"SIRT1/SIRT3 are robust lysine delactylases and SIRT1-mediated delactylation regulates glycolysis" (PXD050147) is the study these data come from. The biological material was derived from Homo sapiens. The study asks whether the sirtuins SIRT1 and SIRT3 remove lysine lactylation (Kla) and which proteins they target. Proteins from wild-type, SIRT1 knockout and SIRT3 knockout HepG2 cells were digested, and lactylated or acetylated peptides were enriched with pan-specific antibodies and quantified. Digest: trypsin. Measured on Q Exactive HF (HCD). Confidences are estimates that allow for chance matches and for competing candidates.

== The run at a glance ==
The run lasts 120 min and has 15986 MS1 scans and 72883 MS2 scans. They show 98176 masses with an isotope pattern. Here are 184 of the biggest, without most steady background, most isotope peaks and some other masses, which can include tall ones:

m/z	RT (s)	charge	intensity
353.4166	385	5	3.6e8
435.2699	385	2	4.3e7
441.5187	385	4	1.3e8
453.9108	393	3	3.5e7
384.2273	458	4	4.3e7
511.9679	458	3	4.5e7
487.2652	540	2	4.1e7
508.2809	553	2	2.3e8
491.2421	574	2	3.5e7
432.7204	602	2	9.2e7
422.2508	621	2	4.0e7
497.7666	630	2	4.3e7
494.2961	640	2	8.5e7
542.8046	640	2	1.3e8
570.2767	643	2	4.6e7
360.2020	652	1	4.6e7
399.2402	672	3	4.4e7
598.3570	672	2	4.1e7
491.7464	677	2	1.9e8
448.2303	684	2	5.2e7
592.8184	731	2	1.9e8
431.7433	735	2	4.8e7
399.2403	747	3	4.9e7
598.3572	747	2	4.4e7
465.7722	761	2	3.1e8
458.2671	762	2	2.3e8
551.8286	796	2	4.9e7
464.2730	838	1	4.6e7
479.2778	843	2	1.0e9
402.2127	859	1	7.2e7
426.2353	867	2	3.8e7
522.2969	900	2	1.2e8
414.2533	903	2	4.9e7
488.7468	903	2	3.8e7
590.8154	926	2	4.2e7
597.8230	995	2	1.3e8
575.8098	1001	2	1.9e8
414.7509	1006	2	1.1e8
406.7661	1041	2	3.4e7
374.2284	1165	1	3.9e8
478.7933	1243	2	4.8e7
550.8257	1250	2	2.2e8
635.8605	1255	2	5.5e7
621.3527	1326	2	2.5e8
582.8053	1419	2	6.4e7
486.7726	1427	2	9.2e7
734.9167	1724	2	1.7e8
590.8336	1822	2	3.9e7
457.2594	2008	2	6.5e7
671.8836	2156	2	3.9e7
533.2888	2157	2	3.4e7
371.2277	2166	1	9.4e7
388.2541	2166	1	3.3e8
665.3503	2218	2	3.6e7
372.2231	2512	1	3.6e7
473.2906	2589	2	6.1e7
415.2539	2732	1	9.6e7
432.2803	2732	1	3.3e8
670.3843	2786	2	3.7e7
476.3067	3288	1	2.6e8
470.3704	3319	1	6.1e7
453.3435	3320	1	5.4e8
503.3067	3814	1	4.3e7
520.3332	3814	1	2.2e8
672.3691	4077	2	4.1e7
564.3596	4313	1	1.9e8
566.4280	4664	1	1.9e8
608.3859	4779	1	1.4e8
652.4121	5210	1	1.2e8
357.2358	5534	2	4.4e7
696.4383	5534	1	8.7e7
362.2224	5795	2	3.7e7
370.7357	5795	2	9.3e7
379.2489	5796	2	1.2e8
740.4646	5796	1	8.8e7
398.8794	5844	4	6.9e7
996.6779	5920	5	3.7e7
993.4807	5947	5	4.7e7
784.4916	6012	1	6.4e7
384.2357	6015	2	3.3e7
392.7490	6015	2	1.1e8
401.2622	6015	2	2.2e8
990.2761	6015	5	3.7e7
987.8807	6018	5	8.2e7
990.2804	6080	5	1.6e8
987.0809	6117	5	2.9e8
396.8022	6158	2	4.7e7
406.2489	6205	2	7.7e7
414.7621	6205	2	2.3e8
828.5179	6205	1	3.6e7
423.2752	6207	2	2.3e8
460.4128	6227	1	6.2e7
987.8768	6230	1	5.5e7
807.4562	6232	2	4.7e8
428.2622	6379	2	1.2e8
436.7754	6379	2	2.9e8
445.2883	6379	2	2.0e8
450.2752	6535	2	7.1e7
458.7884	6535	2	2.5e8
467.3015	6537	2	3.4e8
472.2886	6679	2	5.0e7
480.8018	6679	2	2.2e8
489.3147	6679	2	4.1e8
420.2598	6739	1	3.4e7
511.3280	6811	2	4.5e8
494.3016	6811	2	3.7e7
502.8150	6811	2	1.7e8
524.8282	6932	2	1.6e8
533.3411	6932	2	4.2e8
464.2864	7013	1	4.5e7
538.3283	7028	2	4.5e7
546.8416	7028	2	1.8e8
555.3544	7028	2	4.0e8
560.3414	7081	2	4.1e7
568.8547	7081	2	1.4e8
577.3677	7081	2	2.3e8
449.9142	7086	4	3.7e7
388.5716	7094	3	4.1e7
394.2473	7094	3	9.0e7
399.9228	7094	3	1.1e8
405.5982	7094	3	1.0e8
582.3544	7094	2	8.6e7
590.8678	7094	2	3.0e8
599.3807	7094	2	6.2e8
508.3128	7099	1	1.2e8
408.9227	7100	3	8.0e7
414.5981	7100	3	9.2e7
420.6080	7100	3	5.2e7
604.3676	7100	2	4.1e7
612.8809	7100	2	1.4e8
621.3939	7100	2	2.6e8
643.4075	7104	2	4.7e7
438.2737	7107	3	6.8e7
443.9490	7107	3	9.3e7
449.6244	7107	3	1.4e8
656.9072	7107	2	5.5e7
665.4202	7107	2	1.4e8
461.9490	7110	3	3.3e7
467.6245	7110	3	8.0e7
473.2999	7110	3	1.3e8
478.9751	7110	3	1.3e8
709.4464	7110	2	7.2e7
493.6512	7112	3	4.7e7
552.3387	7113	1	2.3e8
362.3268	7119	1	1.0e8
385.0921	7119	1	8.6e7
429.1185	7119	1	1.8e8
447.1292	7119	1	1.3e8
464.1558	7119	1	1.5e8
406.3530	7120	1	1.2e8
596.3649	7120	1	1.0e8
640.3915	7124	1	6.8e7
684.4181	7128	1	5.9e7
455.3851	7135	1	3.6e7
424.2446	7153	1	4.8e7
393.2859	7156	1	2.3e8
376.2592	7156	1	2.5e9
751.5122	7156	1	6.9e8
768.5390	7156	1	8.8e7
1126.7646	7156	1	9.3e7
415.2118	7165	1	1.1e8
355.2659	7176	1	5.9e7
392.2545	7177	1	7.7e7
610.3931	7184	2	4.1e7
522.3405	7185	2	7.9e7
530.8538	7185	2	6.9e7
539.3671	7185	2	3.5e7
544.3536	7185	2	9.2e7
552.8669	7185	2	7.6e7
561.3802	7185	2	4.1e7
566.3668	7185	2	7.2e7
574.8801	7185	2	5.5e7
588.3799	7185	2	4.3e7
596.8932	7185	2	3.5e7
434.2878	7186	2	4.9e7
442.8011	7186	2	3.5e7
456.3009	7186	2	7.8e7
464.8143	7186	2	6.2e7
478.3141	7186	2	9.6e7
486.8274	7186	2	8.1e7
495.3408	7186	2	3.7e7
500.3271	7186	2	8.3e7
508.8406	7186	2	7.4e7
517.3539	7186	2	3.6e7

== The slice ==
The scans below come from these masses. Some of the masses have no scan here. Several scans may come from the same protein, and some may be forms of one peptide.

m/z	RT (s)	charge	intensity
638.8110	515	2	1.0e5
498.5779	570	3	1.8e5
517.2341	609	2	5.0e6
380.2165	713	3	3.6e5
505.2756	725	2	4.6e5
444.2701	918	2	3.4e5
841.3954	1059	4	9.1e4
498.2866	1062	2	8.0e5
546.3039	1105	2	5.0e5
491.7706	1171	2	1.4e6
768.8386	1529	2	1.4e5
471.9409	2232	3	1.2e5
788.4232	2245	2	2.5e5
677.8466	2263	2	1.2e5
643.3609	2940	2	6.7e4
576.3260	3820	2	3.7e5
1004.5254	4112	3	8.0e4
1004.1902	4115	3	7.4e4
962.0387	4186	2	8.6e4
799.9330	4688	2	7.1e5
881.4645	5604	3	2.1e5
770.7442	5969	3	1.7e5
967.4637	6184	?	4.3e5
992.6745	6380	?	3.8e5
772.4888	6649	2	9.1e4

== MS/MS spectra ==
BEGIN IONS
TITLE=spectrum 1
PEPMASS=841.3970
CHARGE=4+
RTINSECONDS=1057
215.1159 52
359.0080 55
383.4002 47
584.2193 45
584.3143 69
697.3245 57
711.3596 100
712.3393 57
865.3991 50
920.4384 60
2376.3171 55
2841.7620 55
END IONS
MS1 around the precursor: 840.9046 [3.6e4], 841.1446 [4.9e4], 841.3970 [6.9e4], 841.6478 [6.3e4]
Annotated peaks: [(711.3596, "y8"), (920.4384, "y19++"), (697.3245, "b14++")]
ID: TGNGGAQSQHQNVNQGPTC[Carbamidomethyl]NVGSK[Lactyl]GVGAGNHGAK at M+2
Confidence: 0.35
Protein: B-cell CLL/lymphoma 9-like protein (BCL9L, Q86UU0), if the peptide is right

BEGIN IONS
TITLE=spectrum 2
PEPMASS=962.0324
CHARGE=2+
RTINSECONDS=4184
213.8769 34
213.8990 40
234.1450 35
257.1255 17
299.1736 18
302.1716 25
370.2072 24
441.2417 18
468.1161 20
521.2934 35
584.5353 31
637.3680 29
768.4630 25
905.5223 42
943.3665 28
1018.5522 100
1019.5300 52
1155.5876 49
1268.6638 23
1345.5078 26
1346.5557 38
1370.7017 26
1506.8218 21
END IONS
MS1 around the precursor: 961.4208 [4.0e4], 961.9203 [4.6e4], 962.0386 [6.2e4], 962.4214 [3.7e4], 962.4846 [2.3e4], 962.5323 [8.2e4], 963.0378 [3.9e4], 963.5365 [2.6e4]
Annotated peaks: [(234.1450, "y2"), (521.2934, "y4"), (1018.5522, "y9"), (1155.5876, "y10"), (1268.6638, "y11"), (370.2072, "b4"), (441.2417, "b5"), (768.4630, "b8"), (905.5223, "b9"), (637.3680, "b7-H2O"), (257.1255, "int GQA"), (299.1736, "int LGQ")]
ID: ALGQAITLHPESAISK[Lactyl]SK
Confidence: 0.40
Protein: Transcription cofactor vestigial-like protein 3 (VGLL3, A8MV65), if the peptide is right

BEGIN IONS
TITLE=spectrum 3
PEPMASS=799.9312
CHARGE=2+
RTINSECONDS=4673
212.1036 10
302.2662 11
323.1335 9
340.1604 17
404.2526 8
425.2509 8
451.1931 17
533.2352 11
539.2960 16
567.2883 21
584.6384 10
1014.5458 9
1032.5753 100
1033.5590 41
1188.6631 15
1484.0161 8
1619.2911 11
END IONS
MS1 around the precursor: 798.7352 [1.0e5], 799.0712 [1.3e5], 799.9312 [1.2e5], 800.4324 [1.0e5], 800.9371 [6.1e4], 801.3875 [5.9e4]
Annotated peaks: [(404.2526, "y3"), (1032.5753, "y9"), (1188.6631, "y11"), (212.1036, "b2"), (340.1604, "b3"), (567.2883, "b6"), (323.1335, "b3-NH3"), (451.1931, "b5-NH3"), (539.2960, "a6")]
ID: NPQAGVPPFSSLK[Lactyl]GK
Confidence: 0.40
Protein: B-cell CLL/lymphoma 9-like protein (BCL9L, Q86UU0), if the peptide is right

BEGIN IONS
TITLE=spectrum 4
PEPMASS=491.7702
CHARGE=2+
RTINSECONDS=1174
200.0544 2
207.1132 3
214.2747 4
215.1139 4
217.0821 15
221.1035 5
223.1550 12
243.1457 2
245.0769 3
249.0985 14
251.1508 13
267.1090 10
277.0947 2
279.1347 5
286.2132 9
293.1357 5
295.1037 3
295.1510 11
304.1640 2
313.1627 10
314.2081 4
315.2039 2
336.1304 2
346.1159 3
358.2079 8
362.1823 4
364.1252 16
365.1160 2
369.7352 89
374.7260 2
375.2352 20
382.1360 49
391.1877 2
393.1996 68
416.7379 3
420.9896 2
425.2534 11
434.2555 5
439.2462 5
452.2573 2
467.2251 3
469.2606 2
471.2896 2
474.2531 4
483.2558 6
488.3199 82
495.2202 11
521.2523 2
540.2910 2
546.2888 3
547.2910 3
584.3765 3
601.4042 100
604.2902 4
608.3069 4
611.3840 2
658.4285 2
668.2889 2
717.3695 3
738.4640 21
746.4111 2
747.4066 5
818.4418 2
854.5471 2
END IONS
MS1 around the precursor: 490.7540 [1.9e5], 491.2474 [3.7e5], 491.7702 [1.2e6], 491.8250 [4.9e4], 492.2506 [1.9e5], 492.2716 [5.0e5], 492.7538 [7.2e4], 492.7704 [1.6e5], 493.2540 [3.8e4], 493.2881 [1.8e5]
Annotated peaks: [(375.2352, "y2"), (488.3199, "y3"), (601.4042, "y4"), (738.4640, "y5"), (369.7352, "y5++"), (434.2555, "y6++"), (245.0769, "b2"), (382.1360, "b3"), (495.2202, "b4"), (608.3069, "b5"), (358.2079, "y2-NH3"), (471.2896, "y3-NH3"), (584.3765, "y4-NH3"), (425.2534, "y6-H2O++"), (364.1252, "b3-H2O"), (217.0821, "a2"), (467.2251, "a4"), (483.2558, "p-NH3++"), (223.1550, "int HL-CO"), (249.0985, "int EH-H2O"), (251.1508, "int HL"), (267.1090, "int EH"), (286.2132, "int LK[Lactyl]-CO"), (314.2081, "int LK[Lactyl]")]
ID: DEHLLK[Lactyl]R
Confidence: 0.90
Protein: Importin subunit alpha-3 (KPNA4, O00629)

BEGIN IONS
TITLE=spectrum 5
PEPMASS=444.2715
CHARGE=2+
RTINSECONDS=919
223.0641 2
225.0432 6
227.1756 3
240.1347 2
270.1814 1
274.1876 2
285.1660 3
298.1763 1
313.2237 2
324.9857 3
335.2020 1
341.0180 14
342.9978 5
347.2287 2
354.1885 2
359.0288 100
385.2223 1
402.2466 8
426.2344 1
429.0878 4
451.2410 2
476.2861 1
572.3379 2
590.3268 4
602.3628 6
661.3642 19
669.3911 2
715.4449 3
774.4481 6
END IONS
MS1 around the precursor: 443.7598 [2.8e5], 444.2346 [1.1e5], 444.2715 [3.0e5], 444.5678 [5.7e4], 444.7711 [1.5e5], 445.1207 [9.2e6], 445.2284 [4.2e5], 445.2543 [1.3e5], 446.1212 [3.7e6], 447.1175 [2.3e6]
Annotated peaks: [(476.2861, "y3"), (590.3268, "y4"), (661.3642, "y5"), (774.4481, "y6"), (227.1756, "b2"), (298.1763, "b5-NH3++")]
ID: ILANK[Lactyl]TR
Confidence: 0.90
Protein: B-cell CLL/lymphoma 9-like protein (BCL9L, Q86UU0)

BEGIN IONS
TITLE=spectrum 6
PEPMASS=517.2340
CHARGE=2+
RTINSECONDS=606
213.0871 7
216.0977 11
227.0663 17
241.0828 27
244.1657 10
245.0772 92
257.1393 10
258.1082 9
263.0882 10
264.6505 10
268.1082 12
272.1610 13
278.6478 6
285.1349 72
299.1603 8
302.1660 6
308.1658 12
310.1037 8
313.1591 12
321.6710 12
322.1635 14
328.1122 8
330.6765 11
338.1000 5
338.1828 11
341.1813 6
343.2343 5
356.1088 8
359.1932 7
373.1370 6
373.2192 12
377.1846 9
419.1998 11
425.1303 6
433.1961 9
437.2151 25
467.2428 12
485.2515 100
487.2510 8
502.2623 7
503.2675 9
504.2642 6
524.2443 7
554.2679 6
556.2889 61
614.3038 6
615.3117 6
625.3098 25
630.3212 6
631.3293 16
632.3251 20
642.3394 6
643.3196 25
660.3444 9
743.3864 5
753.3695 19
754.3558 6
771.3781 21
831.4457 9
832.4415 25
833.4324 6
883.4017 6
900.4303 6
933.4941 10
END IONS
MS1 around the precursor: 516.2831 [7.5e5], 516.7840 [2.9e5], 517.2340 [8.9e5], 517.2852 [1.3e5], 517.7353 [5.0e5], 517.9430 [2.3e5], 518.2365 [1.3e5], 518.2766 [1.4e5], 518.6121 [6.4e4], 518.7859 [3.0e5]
Annotated peaks: [(263.0882, "y2"), (285.1349, "b2"), (485.2515, "b3"), (556.2889, "b4"), (278.6478, "b4++"), (643.3196, "b5"), (322.1635, "b5++"), (771.3781, "b6"), (900.4303, "b7"), (245.0772, "y2-H2O"), (373.1370, "y3-H2O"), (467.2428, "b3-H2O"), (625.3098, "b5-H2O"), (313.1591, "b5-H2O++"), (753.3695, "b6-H2O"), (754.3558, "b6-NH3"), (377.1846, "b6-H2O++"), (883.4017, "b7-NH3"), (257.1393, "a2"), (743.3864, "a6"), (216.0977, "int SQ"), (244.1657, "int K[Lactyl]A-CO"), (258.1082, "int QE"), (272.1610, "int K[Lactyl]A"), (338.1828, "int HK[Lactyl]"), (341.1813, "int K[Lactyl]AS-H2O"), (359.1932, "int K[Lactyl]AS"), (487.2510, "int K[Lactyl]ASQ")]
ID: FHK[Lactyl]ASQED
Confidence: 0.90
Protein: Nucleolar protein 56 (NOP56, O00567)

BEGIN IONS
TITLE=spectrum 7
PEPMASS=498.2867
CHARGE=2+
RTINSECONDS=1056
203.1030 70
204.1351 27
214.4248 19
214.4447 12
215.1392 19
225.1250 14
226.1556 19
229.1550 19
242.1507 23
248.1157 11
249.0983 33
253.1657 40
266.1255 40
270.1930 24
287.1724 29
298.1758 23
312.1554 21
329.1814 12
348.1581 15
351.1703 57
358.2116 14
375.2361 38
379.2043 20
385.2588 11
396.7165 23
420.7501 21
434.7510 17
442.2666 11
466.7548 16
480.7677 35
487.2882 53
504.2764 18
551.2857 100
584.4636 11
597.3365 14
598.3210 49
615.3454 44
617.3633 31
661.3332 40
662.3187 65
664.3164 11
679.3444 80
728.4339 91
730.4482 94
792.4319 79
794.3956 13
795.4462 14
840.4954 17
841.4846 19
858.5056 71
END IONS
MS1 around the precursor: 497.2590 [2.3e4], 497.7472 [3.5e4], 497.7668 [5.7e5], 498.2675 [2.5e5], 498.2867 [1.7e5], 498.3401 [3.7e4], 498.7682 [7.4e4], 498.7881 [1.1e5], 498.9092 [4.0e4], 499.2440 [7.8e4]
Annotated peaks: [(375.2361, "y2"), (504.2764, "y3"), (617.3633, "y4"), (730.4482, "y5"), (858.5056, "y6"), (266.1255, "b2"), (358.2116, "y2-NH3"), (840.4954, "y6-H2O"), (841.4846, "y6-NH3"), (420.7501, "y6-H2O++"), (248.1157, "b2-H2O"), (249.0983, "b2-NH3")]
ID: HQLLEK[Lactyl]R
Confidence: 0.90
Protein: B-cell CLL/lymphoma 9-like protein (BCL9L, Q86UU0)

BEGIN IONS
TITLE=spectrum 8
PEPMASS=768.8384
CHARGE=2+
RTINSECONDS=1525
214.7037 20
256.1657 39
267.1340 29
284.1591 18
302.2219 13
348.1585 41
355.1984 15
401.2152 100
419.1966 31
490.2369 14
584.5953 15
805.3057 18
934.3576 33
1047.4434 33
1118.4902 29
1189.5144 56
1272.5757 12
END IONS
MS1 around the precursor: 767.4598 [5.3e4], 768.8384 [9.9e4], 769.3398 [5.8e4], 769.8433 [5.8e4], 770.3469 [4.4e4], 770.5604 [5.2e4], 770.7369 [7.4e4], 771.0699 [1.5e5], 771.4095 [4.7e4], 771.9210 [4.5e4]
Annotated peaks: [(401.2152, "y3"), (805.3057, "y6"), (934.3576, "y7"), (1047.4434, "y8"), (1118.4902, "y9"), (1189.5144, "y10"), (348.1585, "b2"), (419.1966, "b3"), (490.2369, "b4"), (284.1591, "b2-CH4SO"), (355.1984, "b3-CH4SO"), (256.1657, "int AAL")]
ID: K[Lactyl]M[Oxidation]AALEC[Carbamidomethyl]EDPER
Confidence: 0.90
Protein: Leukocyte receptor cluster member 8 (LENG8, Q96PV6)

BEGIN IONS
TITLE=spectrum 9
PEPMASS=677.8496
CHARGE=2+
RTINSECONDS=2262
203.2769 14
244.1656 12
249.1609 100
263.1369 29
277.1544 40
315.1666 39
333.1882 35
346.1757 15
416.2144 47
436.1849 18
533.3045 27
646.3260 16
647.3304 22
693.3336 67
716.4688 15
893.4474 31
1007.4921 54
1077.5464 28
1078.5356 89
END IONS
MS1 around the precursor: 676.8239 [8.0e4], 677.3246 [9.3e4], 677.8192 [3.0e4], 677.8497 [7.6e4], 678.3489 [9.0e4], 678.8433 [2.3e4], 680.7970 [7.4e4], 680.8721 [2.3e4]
Annotated peaks: [(333.1882, "y3"), (533.3045, "y5"), (693.3336, "y6"), (893.4474, "y7"), (1007.4921, "y8"), (1078.5356, "y9"), (277.1544, "b2"), (249.1609, "a2"), (315.1666, "int NK[Lactyl]")]
ID: YLANK[Lactyl]C[Carbamidomethyl]SIASR
Confidence: 0.90
Protein: Nucleolar protein 56 (NOP56, O00567)

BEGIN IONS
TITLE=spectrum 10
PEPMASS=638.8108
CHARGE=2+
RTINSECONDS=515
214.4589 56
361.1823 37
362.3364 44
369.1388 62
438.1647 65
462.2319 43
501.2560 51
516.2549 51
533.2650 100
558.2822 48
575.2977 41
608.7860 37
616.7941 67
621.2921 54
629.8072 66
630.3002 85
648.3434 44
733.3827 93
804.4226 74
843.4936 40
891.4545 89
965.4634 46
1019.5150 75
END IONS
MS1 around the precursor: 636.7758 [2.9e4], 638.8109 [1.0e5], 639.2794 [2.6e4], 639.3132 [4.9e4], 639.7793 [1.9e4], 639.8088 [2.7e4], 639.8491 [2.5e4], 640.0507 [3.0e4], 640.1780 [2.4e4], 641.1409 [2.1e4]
Annotated peaks: [(361.1823, "y3"), (462.2319, "y4"), (533.2650, "y5"), (733.3827, "y6"), (804.4226, "y7"), (891.4545, "y8"), (1019.5150, "y9"), (501.2560, "y9-H2O++"), (369.1388, "b3-NH3"), (629.8072, "p-H2O++"), (630.3002, "p-NH3++")]
ID: QEQSAK[Lactyl]ATADR
Confidence: 0.90
Protein: Actin-related protein 8 (ACTR8, Q9H981)

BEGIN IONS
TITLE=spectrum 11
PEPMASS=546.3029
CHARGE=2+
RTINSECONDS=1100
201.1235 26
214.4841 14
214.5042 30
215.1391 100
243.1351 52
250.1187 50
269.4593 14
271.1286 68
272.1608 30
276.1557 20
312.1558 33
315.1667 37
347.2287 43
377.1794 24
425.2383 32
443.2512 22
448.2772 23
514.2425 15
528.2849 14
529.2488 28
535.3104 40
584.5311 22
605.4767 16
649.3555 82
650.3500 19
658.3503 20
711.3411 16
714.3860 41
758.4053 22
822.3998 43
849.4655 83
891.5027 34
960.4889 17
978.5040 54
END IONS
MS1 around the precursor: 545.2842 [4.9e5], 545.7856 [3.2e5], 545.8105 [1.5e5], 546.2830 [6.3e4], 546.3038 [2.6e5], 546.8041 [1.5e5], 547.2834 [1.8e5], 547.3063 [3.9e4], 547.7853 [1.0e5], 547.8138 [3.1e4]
Annotated peaks: [(347.2287, "y3"), (448.2772, "y4"), (535.3104, "y5"), (649.3555, "y6"), (849.4655, "y7"), (425.2383, "y7++"), (978.5040, "y8"), (243.1351, "b2"), (443.2512, "b3"), (960.4889, "y8-H2O"), (215.1391, "a2"), (201.1235, "int SL"), (315.1667, "int K[Lactyl]N")]
ID: LEK[Lactyl]NSTSLK
Confidence: 0.90
Protein: Splicing regulatory glutamine/lysine-rich protein 1 (SREK1, Q8WXA9)

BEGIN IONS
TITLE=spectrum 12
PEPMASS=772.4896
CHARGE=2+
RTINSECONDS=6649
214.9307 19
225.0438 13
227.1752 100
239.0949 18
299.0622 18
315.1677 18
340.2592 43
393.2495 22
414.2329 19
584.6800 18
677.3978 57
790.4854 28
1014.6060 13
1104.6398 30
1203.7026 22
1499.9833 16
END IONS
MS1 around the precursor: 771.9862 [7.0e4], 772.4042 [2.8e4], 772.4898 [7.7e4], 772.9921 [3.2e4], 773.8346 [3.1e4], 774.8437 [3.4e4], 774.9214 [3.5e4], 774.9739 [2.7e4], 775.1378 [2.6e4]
Annotated peaks: [(393.2495, "y3"), (677.3978, "y6"), (790.4854, "y7"), (1104.6398, "y9"), (1203.7026, "y10"), (227.1752, "b2"), (340.2592, "b3"), (315.1677, "int NK[Lactyl]"), (414.2329, "int VNK[Lactyl]")]
ID: IILVNK[Lactyl]LGQVFVK at M+1
Confidence: 0.90
Protein: Histone-lysine N-methyltransferase 2B (KMT2B, Q9UMN6)

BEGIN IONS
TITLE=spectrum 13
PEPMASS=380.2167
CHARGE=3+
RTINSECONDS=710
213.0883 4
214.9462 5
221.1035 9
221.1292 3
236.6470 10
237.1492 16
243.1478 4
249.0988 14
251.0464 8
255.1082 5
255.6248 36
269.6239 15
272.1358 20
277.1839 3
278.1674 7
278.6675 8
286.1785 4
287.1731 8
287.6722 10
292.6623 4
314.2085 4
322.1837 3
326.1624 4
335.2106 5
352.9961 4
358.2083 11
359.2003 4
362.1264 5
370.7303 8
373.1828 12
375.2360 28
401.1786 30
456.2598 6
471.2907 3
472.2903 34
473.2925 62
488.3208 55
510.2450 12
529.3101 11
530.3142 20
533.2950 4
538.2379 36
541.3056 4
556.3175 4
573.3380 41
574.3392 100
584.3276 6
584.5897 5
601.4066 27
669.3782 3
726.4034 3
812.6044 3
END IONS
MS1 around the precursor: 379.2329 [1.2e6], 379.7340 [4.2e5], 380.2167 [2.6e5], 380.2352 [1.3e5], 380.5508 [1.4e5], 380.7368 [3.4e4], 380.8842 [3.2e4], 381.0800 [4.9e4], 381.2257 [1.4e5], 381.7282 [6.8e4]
Relative to scan 4, this peptide measures about 156.10 Da heavier. The peaks in common include that scan's y2, y3 and y4. Moved by the same mass: scan 4's b2 to 401.1786 (b3 here), b3 to 538.2379 (b4 here).
Annotated peaks: [(375.2360, "y2"), (488.3208, "y3"), (601.4066, "y4"), (272.1358, "b2"), (401.1786, "b3"), (538.2379, "b4"), (269.6239, "b4++"), (326.1624, "b5++"), (358.2083, "y2-NH3"), (471.2907, "y3-NH3"), (255.1082, "b2-NH3"), (373.1828, "a3"), (510.2450, "a4")]
ID: RDEHLLK[Lactyl]R
Confidence: 0.90
Protein: Importin subunit alpha-3 (KPNA4, O00629)

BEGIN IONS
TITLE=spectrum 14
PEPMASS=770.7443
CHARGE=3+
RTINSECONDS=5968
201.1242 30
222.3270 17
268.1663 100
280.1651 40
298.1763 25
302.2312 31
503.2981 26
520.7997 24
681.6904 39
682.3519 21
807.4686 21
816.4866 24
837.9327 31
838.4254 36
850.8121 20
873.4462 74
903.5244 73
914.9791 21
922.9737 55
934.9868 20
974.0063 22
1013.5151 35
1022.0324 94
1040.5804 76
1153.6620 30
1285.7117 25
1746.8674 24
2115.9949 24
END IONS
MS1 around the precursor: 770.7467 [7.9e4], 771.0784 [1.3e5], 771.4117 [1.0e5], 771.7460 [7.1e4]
Annotated peaks: [(503.2981, "y4"), (816.4866, "y6"), (903.5244, "y7"), (1040.5804, "y8"), (520.7997, "y8++"), (1153.6620, "y9"), (837.9327, "y14++"), (873.4462, "y15++"), (922.9737, "y16++"), (1022.0324, "y18++"), (681.6904, "y18+++"), (268.1663, "b3"), (1013.5151, "y18-NH3++"), (201.1242, "int TV"), (280.1651, "int VPT-H2O"), (298.1763, "int VPT")]
ID: PAVPTVASSTDMLHSK[Lactyl]LSQLR
Confidence: 0.40
Protein: Cytoskeleton-associated protein 5 (CKAP5, Q14008), if the peptide is right

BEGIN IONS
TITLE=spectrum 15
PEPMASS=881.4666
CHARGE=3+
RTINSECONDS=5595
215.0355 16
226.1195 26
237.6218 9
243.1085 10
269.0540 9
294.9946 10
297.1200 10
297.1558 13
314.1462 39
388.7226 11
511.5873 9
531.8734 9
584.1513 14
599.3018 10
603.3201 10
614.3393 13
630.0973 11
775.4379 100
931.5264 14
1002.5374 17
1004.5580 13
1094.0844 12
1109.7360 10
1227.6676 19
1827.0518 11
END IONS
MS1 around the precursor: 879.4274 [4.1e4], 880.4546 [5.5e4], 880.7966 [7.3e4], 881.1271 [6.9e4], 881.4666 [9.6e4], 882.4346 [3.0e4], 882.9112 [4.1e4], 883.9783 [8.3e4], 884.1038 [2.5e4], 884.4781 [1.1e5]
Annotated peaks: [(775.4379, "y7"), (931.5264, "y9"), (1227.6676, "y12"), (614.3393, "y12++"), (314.1462, "b3"), (297.1200, "b3-NH3"), (226.1195, "int PQ"), (243.1085, "int NQ"), (297.1558, "int PQA")]
ID: ANQISPSNSSLK[Lactyl]NPQAGVPPFSSLK at M+2
Confidence: 0.40
Protein: B-cell CLL/lymphoma 9-like protein (BCL9L, Q86UU0), if the peptide is right

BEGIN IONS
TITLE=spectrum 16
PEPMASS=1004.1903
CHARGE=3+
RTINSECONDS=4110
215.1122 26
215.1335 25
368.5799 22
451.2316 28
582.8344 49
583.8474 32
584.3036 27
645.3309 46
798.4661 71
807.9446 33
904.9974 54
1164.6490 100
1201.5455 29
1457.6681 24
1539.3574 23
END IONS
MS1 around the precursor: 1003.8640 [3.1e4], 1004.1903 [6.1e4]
Annotated peaks: [(798.4661, "y7"), (1164.6490, "y11"), (582.8344, "y11++"), (807.9446, "y15++"), (904.9974, "y17++"), (1201.5455, "b15"), (645.3309, "int PPPPQQ")]
ID: GPPGGAGEGGPPAQAPPPPQQPPTAPPSGLK[Lactyl]K at M+1
Confidence: 0.30
Alternatives: GPPGGAGEGGPPAQAPPPPQQPPTAPPSGLKK[Lactyl] at M+1 (confidence 0.10)
Protein: B-cell CLL/lymphoma 9-like protein (BCL9L, Q86UU0), if the peptide is right

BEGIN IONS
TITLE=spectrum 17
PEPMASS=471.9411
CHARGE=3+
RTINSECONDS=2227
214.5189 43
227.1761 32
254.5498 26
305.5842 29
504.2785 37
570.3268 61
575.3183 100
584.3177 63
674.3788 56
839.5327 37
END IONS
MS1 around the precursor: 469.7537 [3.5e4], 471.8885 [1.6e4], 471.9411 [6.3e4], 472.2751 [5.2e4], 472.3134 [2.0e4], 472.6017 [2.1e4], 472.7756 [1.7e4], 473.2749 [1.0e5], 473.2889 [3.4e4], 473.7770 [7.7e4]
Annotated peaks: [(504.2785, "y3"), (575.3183, "y4"), (674.3788, "y5"), (570.3268, "b6")]
ID: KAEAAVVAVAEK[Lactyl]R
Confidence: 0.40
Protein: Selenoprotein H (SELENOH, Q8IZQ5), if the peptide is right

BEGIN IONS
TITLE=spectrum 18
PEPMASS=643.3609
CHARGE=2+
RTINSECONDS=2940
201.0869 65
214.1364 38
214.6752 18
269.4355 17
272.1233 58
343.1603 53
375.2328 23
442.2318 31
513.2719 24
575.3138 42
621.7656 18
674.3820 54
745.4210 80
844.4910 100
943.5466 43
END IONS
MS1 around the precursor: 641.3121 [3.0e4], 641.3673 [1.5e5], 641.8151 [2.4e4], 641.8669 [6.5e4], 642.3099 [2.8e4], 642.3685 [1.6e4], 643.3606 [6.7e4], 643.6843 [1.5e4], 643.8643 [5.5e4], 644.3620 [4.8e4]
Annotated peaks: [(375.2328, "y2"), (575.3138, "y4"), (674.3820, "y5"), (745.4210, "y6"), (844.4910, "y7"), (943.5466, "y8"), (201.0869, "b2"), (272.1233, "b3"), (343.1603, "b4"), (442.2318, "b5")]
ID: AEAAVVAVAEK[Lactyl]R
Confidence: 0.75
Protein: Selenoprotein H (SELENOH, Q8IZQ5), if the peptide is right

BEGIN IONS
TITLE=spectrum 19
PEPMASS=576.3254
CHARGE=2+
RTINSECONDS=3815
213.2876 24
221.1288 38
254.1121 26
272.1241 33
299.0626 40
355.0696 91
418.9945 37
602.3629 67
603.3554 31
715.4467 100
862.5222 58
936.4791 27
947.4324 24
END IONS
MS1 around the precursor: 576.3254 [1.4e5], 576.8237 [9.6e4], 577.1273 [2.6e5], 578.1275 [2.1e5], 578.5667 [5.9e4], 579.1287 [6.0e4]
Annotated peaks: [(602.3629, "y4"), (715.4467, "y5"), (862.5222, "y6"), (272.1241, "b3-H2O")]
ID: STTFLK[Lactyl]NIR
Confidence: 0.40
Protein: Histone-lysine N-methyltransferase 2B (KMT2B, Q9UMN6), if the peptide is right

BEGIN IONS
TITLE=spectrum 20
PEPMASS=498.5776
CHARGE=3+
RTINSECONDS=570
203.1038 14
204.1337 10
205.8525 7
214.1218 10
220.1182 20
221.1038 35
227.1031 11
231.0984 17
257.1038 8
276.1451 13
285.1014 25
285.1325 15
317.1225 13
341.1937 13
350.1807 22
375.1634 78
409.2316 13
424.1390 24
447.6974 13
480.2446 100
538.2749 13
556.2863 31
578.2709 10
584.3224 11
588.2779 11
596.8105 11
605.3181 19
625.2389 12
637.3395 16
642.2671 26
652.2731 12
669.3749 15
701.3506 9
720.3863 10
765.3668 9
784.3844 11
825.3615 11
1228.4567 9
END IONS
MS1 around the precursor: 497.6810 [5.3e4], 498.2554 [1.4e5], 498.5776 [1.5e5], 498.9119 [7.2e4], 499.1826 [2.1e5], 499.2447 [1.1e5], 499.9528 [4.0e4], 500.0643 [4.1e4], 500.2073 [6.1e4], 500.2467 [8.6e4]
Annotated peaks: [(204.1337, "y2"), (341.1937, "y3"), (556.2863, "y5"), (669.3749, "y6"), (605.3181, "y10++"), (285.1014, "b2"), (625.2389, "b5"), (825.3615, "b6"), (538.2749, "y5-H2O"), (596.8105, "y10-NH3++"), (221.1038, "b2-CH4SO"), (257.1038, "a2")]
ID: M[Oxidation]HPENK[Lactyl]LTNHGK
Confidence: 0.90
Protein: B-cell CLL/lymphoma 9-like protein (BCL9L, Q86UU0)

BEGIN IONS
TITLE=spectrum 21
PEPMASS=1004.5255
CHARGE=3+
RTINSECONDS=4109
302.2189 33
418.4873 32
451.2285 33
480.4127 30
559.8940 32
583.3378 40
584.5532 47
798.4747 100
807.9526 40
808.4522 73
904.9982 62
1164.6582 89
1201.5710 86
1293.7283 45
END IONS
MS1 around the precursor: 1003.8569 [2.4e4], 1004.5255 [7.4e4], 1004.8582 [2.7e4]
Annotated peaks: [(798.4747, "y7"), (1164.6582, "y11"), (807.9526, "y15++"), (904.9982, "y17++"), (1201.5710, "b15"), (451.2285, "int PPQQ"), (808.4522, "y15++ isotope")]
ID: GPPGGAGEGGPPAQAPPPPQQPPTAPPSGLK[Lactyl]K at M+2
Confidence: 0.35
Protein: B-cell CLL/lymphoma 9-like protein (BCL9L, Q86UU0), if the peptide is right

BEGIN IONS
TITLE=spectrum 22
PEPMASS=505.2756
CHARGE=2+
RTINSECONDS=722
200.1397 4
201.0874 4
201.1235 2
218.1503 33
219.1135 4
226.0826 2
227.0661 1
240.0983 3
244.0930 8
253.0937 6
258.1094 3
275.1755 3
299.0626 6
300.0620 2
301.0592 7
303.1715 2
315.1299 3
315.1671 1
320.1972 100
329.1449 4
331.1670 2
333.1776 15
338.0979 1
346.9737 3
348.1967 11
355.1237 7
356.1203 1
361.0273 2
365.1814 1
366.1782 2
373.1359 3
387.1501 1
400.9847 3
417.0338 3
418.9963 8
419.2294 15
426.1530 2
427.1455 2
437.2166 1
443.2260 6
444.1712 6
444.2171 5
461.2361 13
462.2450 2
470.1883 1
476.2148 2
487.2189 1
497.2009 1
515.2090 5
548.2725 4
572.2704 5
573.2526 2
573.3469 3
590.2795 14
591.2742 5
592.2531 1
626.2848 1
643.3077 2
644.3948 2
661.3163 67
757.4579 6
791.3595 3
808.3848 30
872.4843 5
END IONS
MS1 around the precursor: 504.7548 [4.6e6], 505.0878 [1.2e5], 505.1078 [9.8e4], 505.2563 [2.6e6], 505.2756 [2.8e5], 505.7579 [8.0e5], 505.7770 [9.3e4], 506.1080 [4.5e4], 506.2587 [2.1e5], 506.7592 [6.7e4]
Annotated peaks: [(757.4579, "y6"), (872.4843, "y7"), (253.0937, "b2"), (366.1782, "b3"), (437.2166, "b4"), (219.1135, "b4++")]
ID: HDLAPTK[Lactyl]R
Confidence: 0.40
Protein: Leukocyte receptor cluster member 8 (LENG8, Q96PV6), if the peptide is right

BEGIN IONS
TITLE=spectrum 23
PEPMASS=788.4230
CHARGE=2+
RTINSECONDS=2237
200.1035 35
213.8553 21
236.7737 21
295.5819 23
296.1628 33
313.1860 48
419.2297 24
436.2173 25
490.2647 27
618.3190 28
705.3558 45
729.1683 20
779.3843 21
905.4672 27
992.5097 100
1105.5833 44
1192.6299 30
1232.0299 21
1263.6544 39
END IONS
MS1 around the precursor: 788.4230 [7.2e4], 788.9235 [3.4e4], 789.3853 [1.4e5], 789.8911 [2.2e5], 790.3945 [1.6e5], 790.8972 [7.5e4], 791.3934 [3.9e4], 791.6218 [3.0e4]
Annotated peaks: [(419.2297, "y5"), (490.2647, "y6"), (618.3190, "y8"), (705.3558, "y9"), (905.4672, "y10"), (992.5097, "y11"), (1105.5833, "y12"), (1192.6299, "y13"), (1263.6544, "y14"), (200.1035, "b2"), (313.1860, "b3"), (296.1628, "b3-NH3")]
ID: QALASISK[Lactyl]SGAAGGSAK
Confidence: 0.90
Protein: Leukocyte receptor cluster member 8 (LENG8, Q96PV6)

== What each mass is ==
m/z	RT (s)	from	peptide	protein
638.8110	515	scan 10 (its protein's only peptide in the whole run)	QEQSAK[Lactyl]ATADR	ACTR8 (rests on one peptide)
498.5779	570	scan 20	M[Oxidation]HPENK[Lactyl]LTNHGK	BCL9L
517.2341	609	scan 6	FHK[Lactyl]ASQED	NOP56
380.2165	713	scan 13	RDEHLLK[Lactyl]R	KPNA4
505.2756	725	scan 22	HDLAPTK[Lactyl]R (only a guess)	LENG8, if the peptide is right
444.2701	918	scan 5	ILANK[Lactyl]TR	BCL9L
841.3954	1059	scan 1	TGNGGAQSQHQNVNQGPTC[Carbamidomethyl]NVGSK[Lactyl]GVGAGNHGAK at M+2 (only a guess)	BCL9L, if the peptide is right
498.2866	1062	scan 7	HQLLEK[Lactyl]R	BCL9L
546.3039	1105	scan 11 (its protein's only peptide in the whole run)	LEK[Lactyl]NSTSLK	SREK1 (rests on one peptide)
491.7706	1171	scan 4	DEHLLK[Lactyl]R	KPNA4
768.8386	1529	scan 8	K[Lactyl]M[Oxidation]AALEC[Carbamidomethyl]EDPER	LENG8
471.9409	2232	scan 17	KAEAAVVAVAEK[Lactyl]R (only a guess)	SELENOH, if the peptide is right
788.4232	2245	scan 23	QALASISK[Lactyl]SGAAGGSAK	LENG8
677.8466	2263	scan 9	YLANK[Lactyl]C[Carbamidomethyl]SIASR	NOP56
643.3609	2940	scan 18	AEAAVVAVAEK[Lactyl]R (uncertain)	SELENOH, if the peptide is right
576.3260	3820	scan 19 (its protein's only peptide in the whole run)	STTFLK[Lactyl]NIR (only a guess)	KMT2B, if the peptide is right (rests on one peptide)
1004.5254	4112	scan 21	GPPGGAGEGGPPAQAPPPPQQPPTAPPSGLK[Lactyl]K at M+2 (only a guess)	BCL9L, if the peptide is right
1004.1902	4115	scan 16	GPPGGAGEGGPPAQAPPPPQQPPTAPPSGLK[Lactyl]K at M+1 (only a guess)	BCL9L, if the peptide is right
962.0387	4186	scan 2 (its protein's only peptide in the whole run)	ALGQAITLHPESAISK[Lactyl]SK (only a guess)	VGLL3, if the peptide is right (rests on one peptide)
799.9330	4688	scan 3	NPQAGVPPFSSLK[Lactyl]GK (only a guess)	BCL9L, if the peptide is right
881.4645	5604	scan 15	ANQISPSNSSLK[Lactyl]NPQAGVPPFSSLK at M+2 (only a guess)	BCL9L, if the peptide is right
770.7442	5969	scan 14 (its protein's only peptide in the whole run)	PAVPTVASSTDMLHSK[Lactyl]LSQLR (only a guess)	CKAP5, if the peptide is right (rests on one peptide)
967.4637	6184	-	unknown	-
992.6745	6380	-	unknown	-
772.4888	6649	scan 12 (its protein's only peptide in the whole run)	IILVNK[Lactyl]LGQVFVK at M+1	KMT2B (rests on one peptide)

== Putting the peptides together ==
- Scans 4 and 13: 2 peptides of Importin subunit alpha-3 (KPNA4, O00629). These scans cover residues 41-48 of its 521 residues.
- Scans 5, 7 and 20: 3 peptides of B-cell CLL/lymphoma 9-like protein (BCL9L, Q86UU0). These scans cover residues 3-9, 38-49 and 681-687 of its 1499 residues. Scans 1, 3, 15, 16 and 21 may belong here too.
- Scans 6 and 9: 2 peptides of Nucleolar protein 56 (NOP56, O00567). These scans cover residues 371-381 and 587-594 of its 594 residues.
- Scans 8 and 23: 2 peptides of Leukocyte receptor cluster member 8 (LENG8, Q96PV6). These scans cover residues 44-60 and 494-505 of its 800 residues. Scan 22 may belong here too.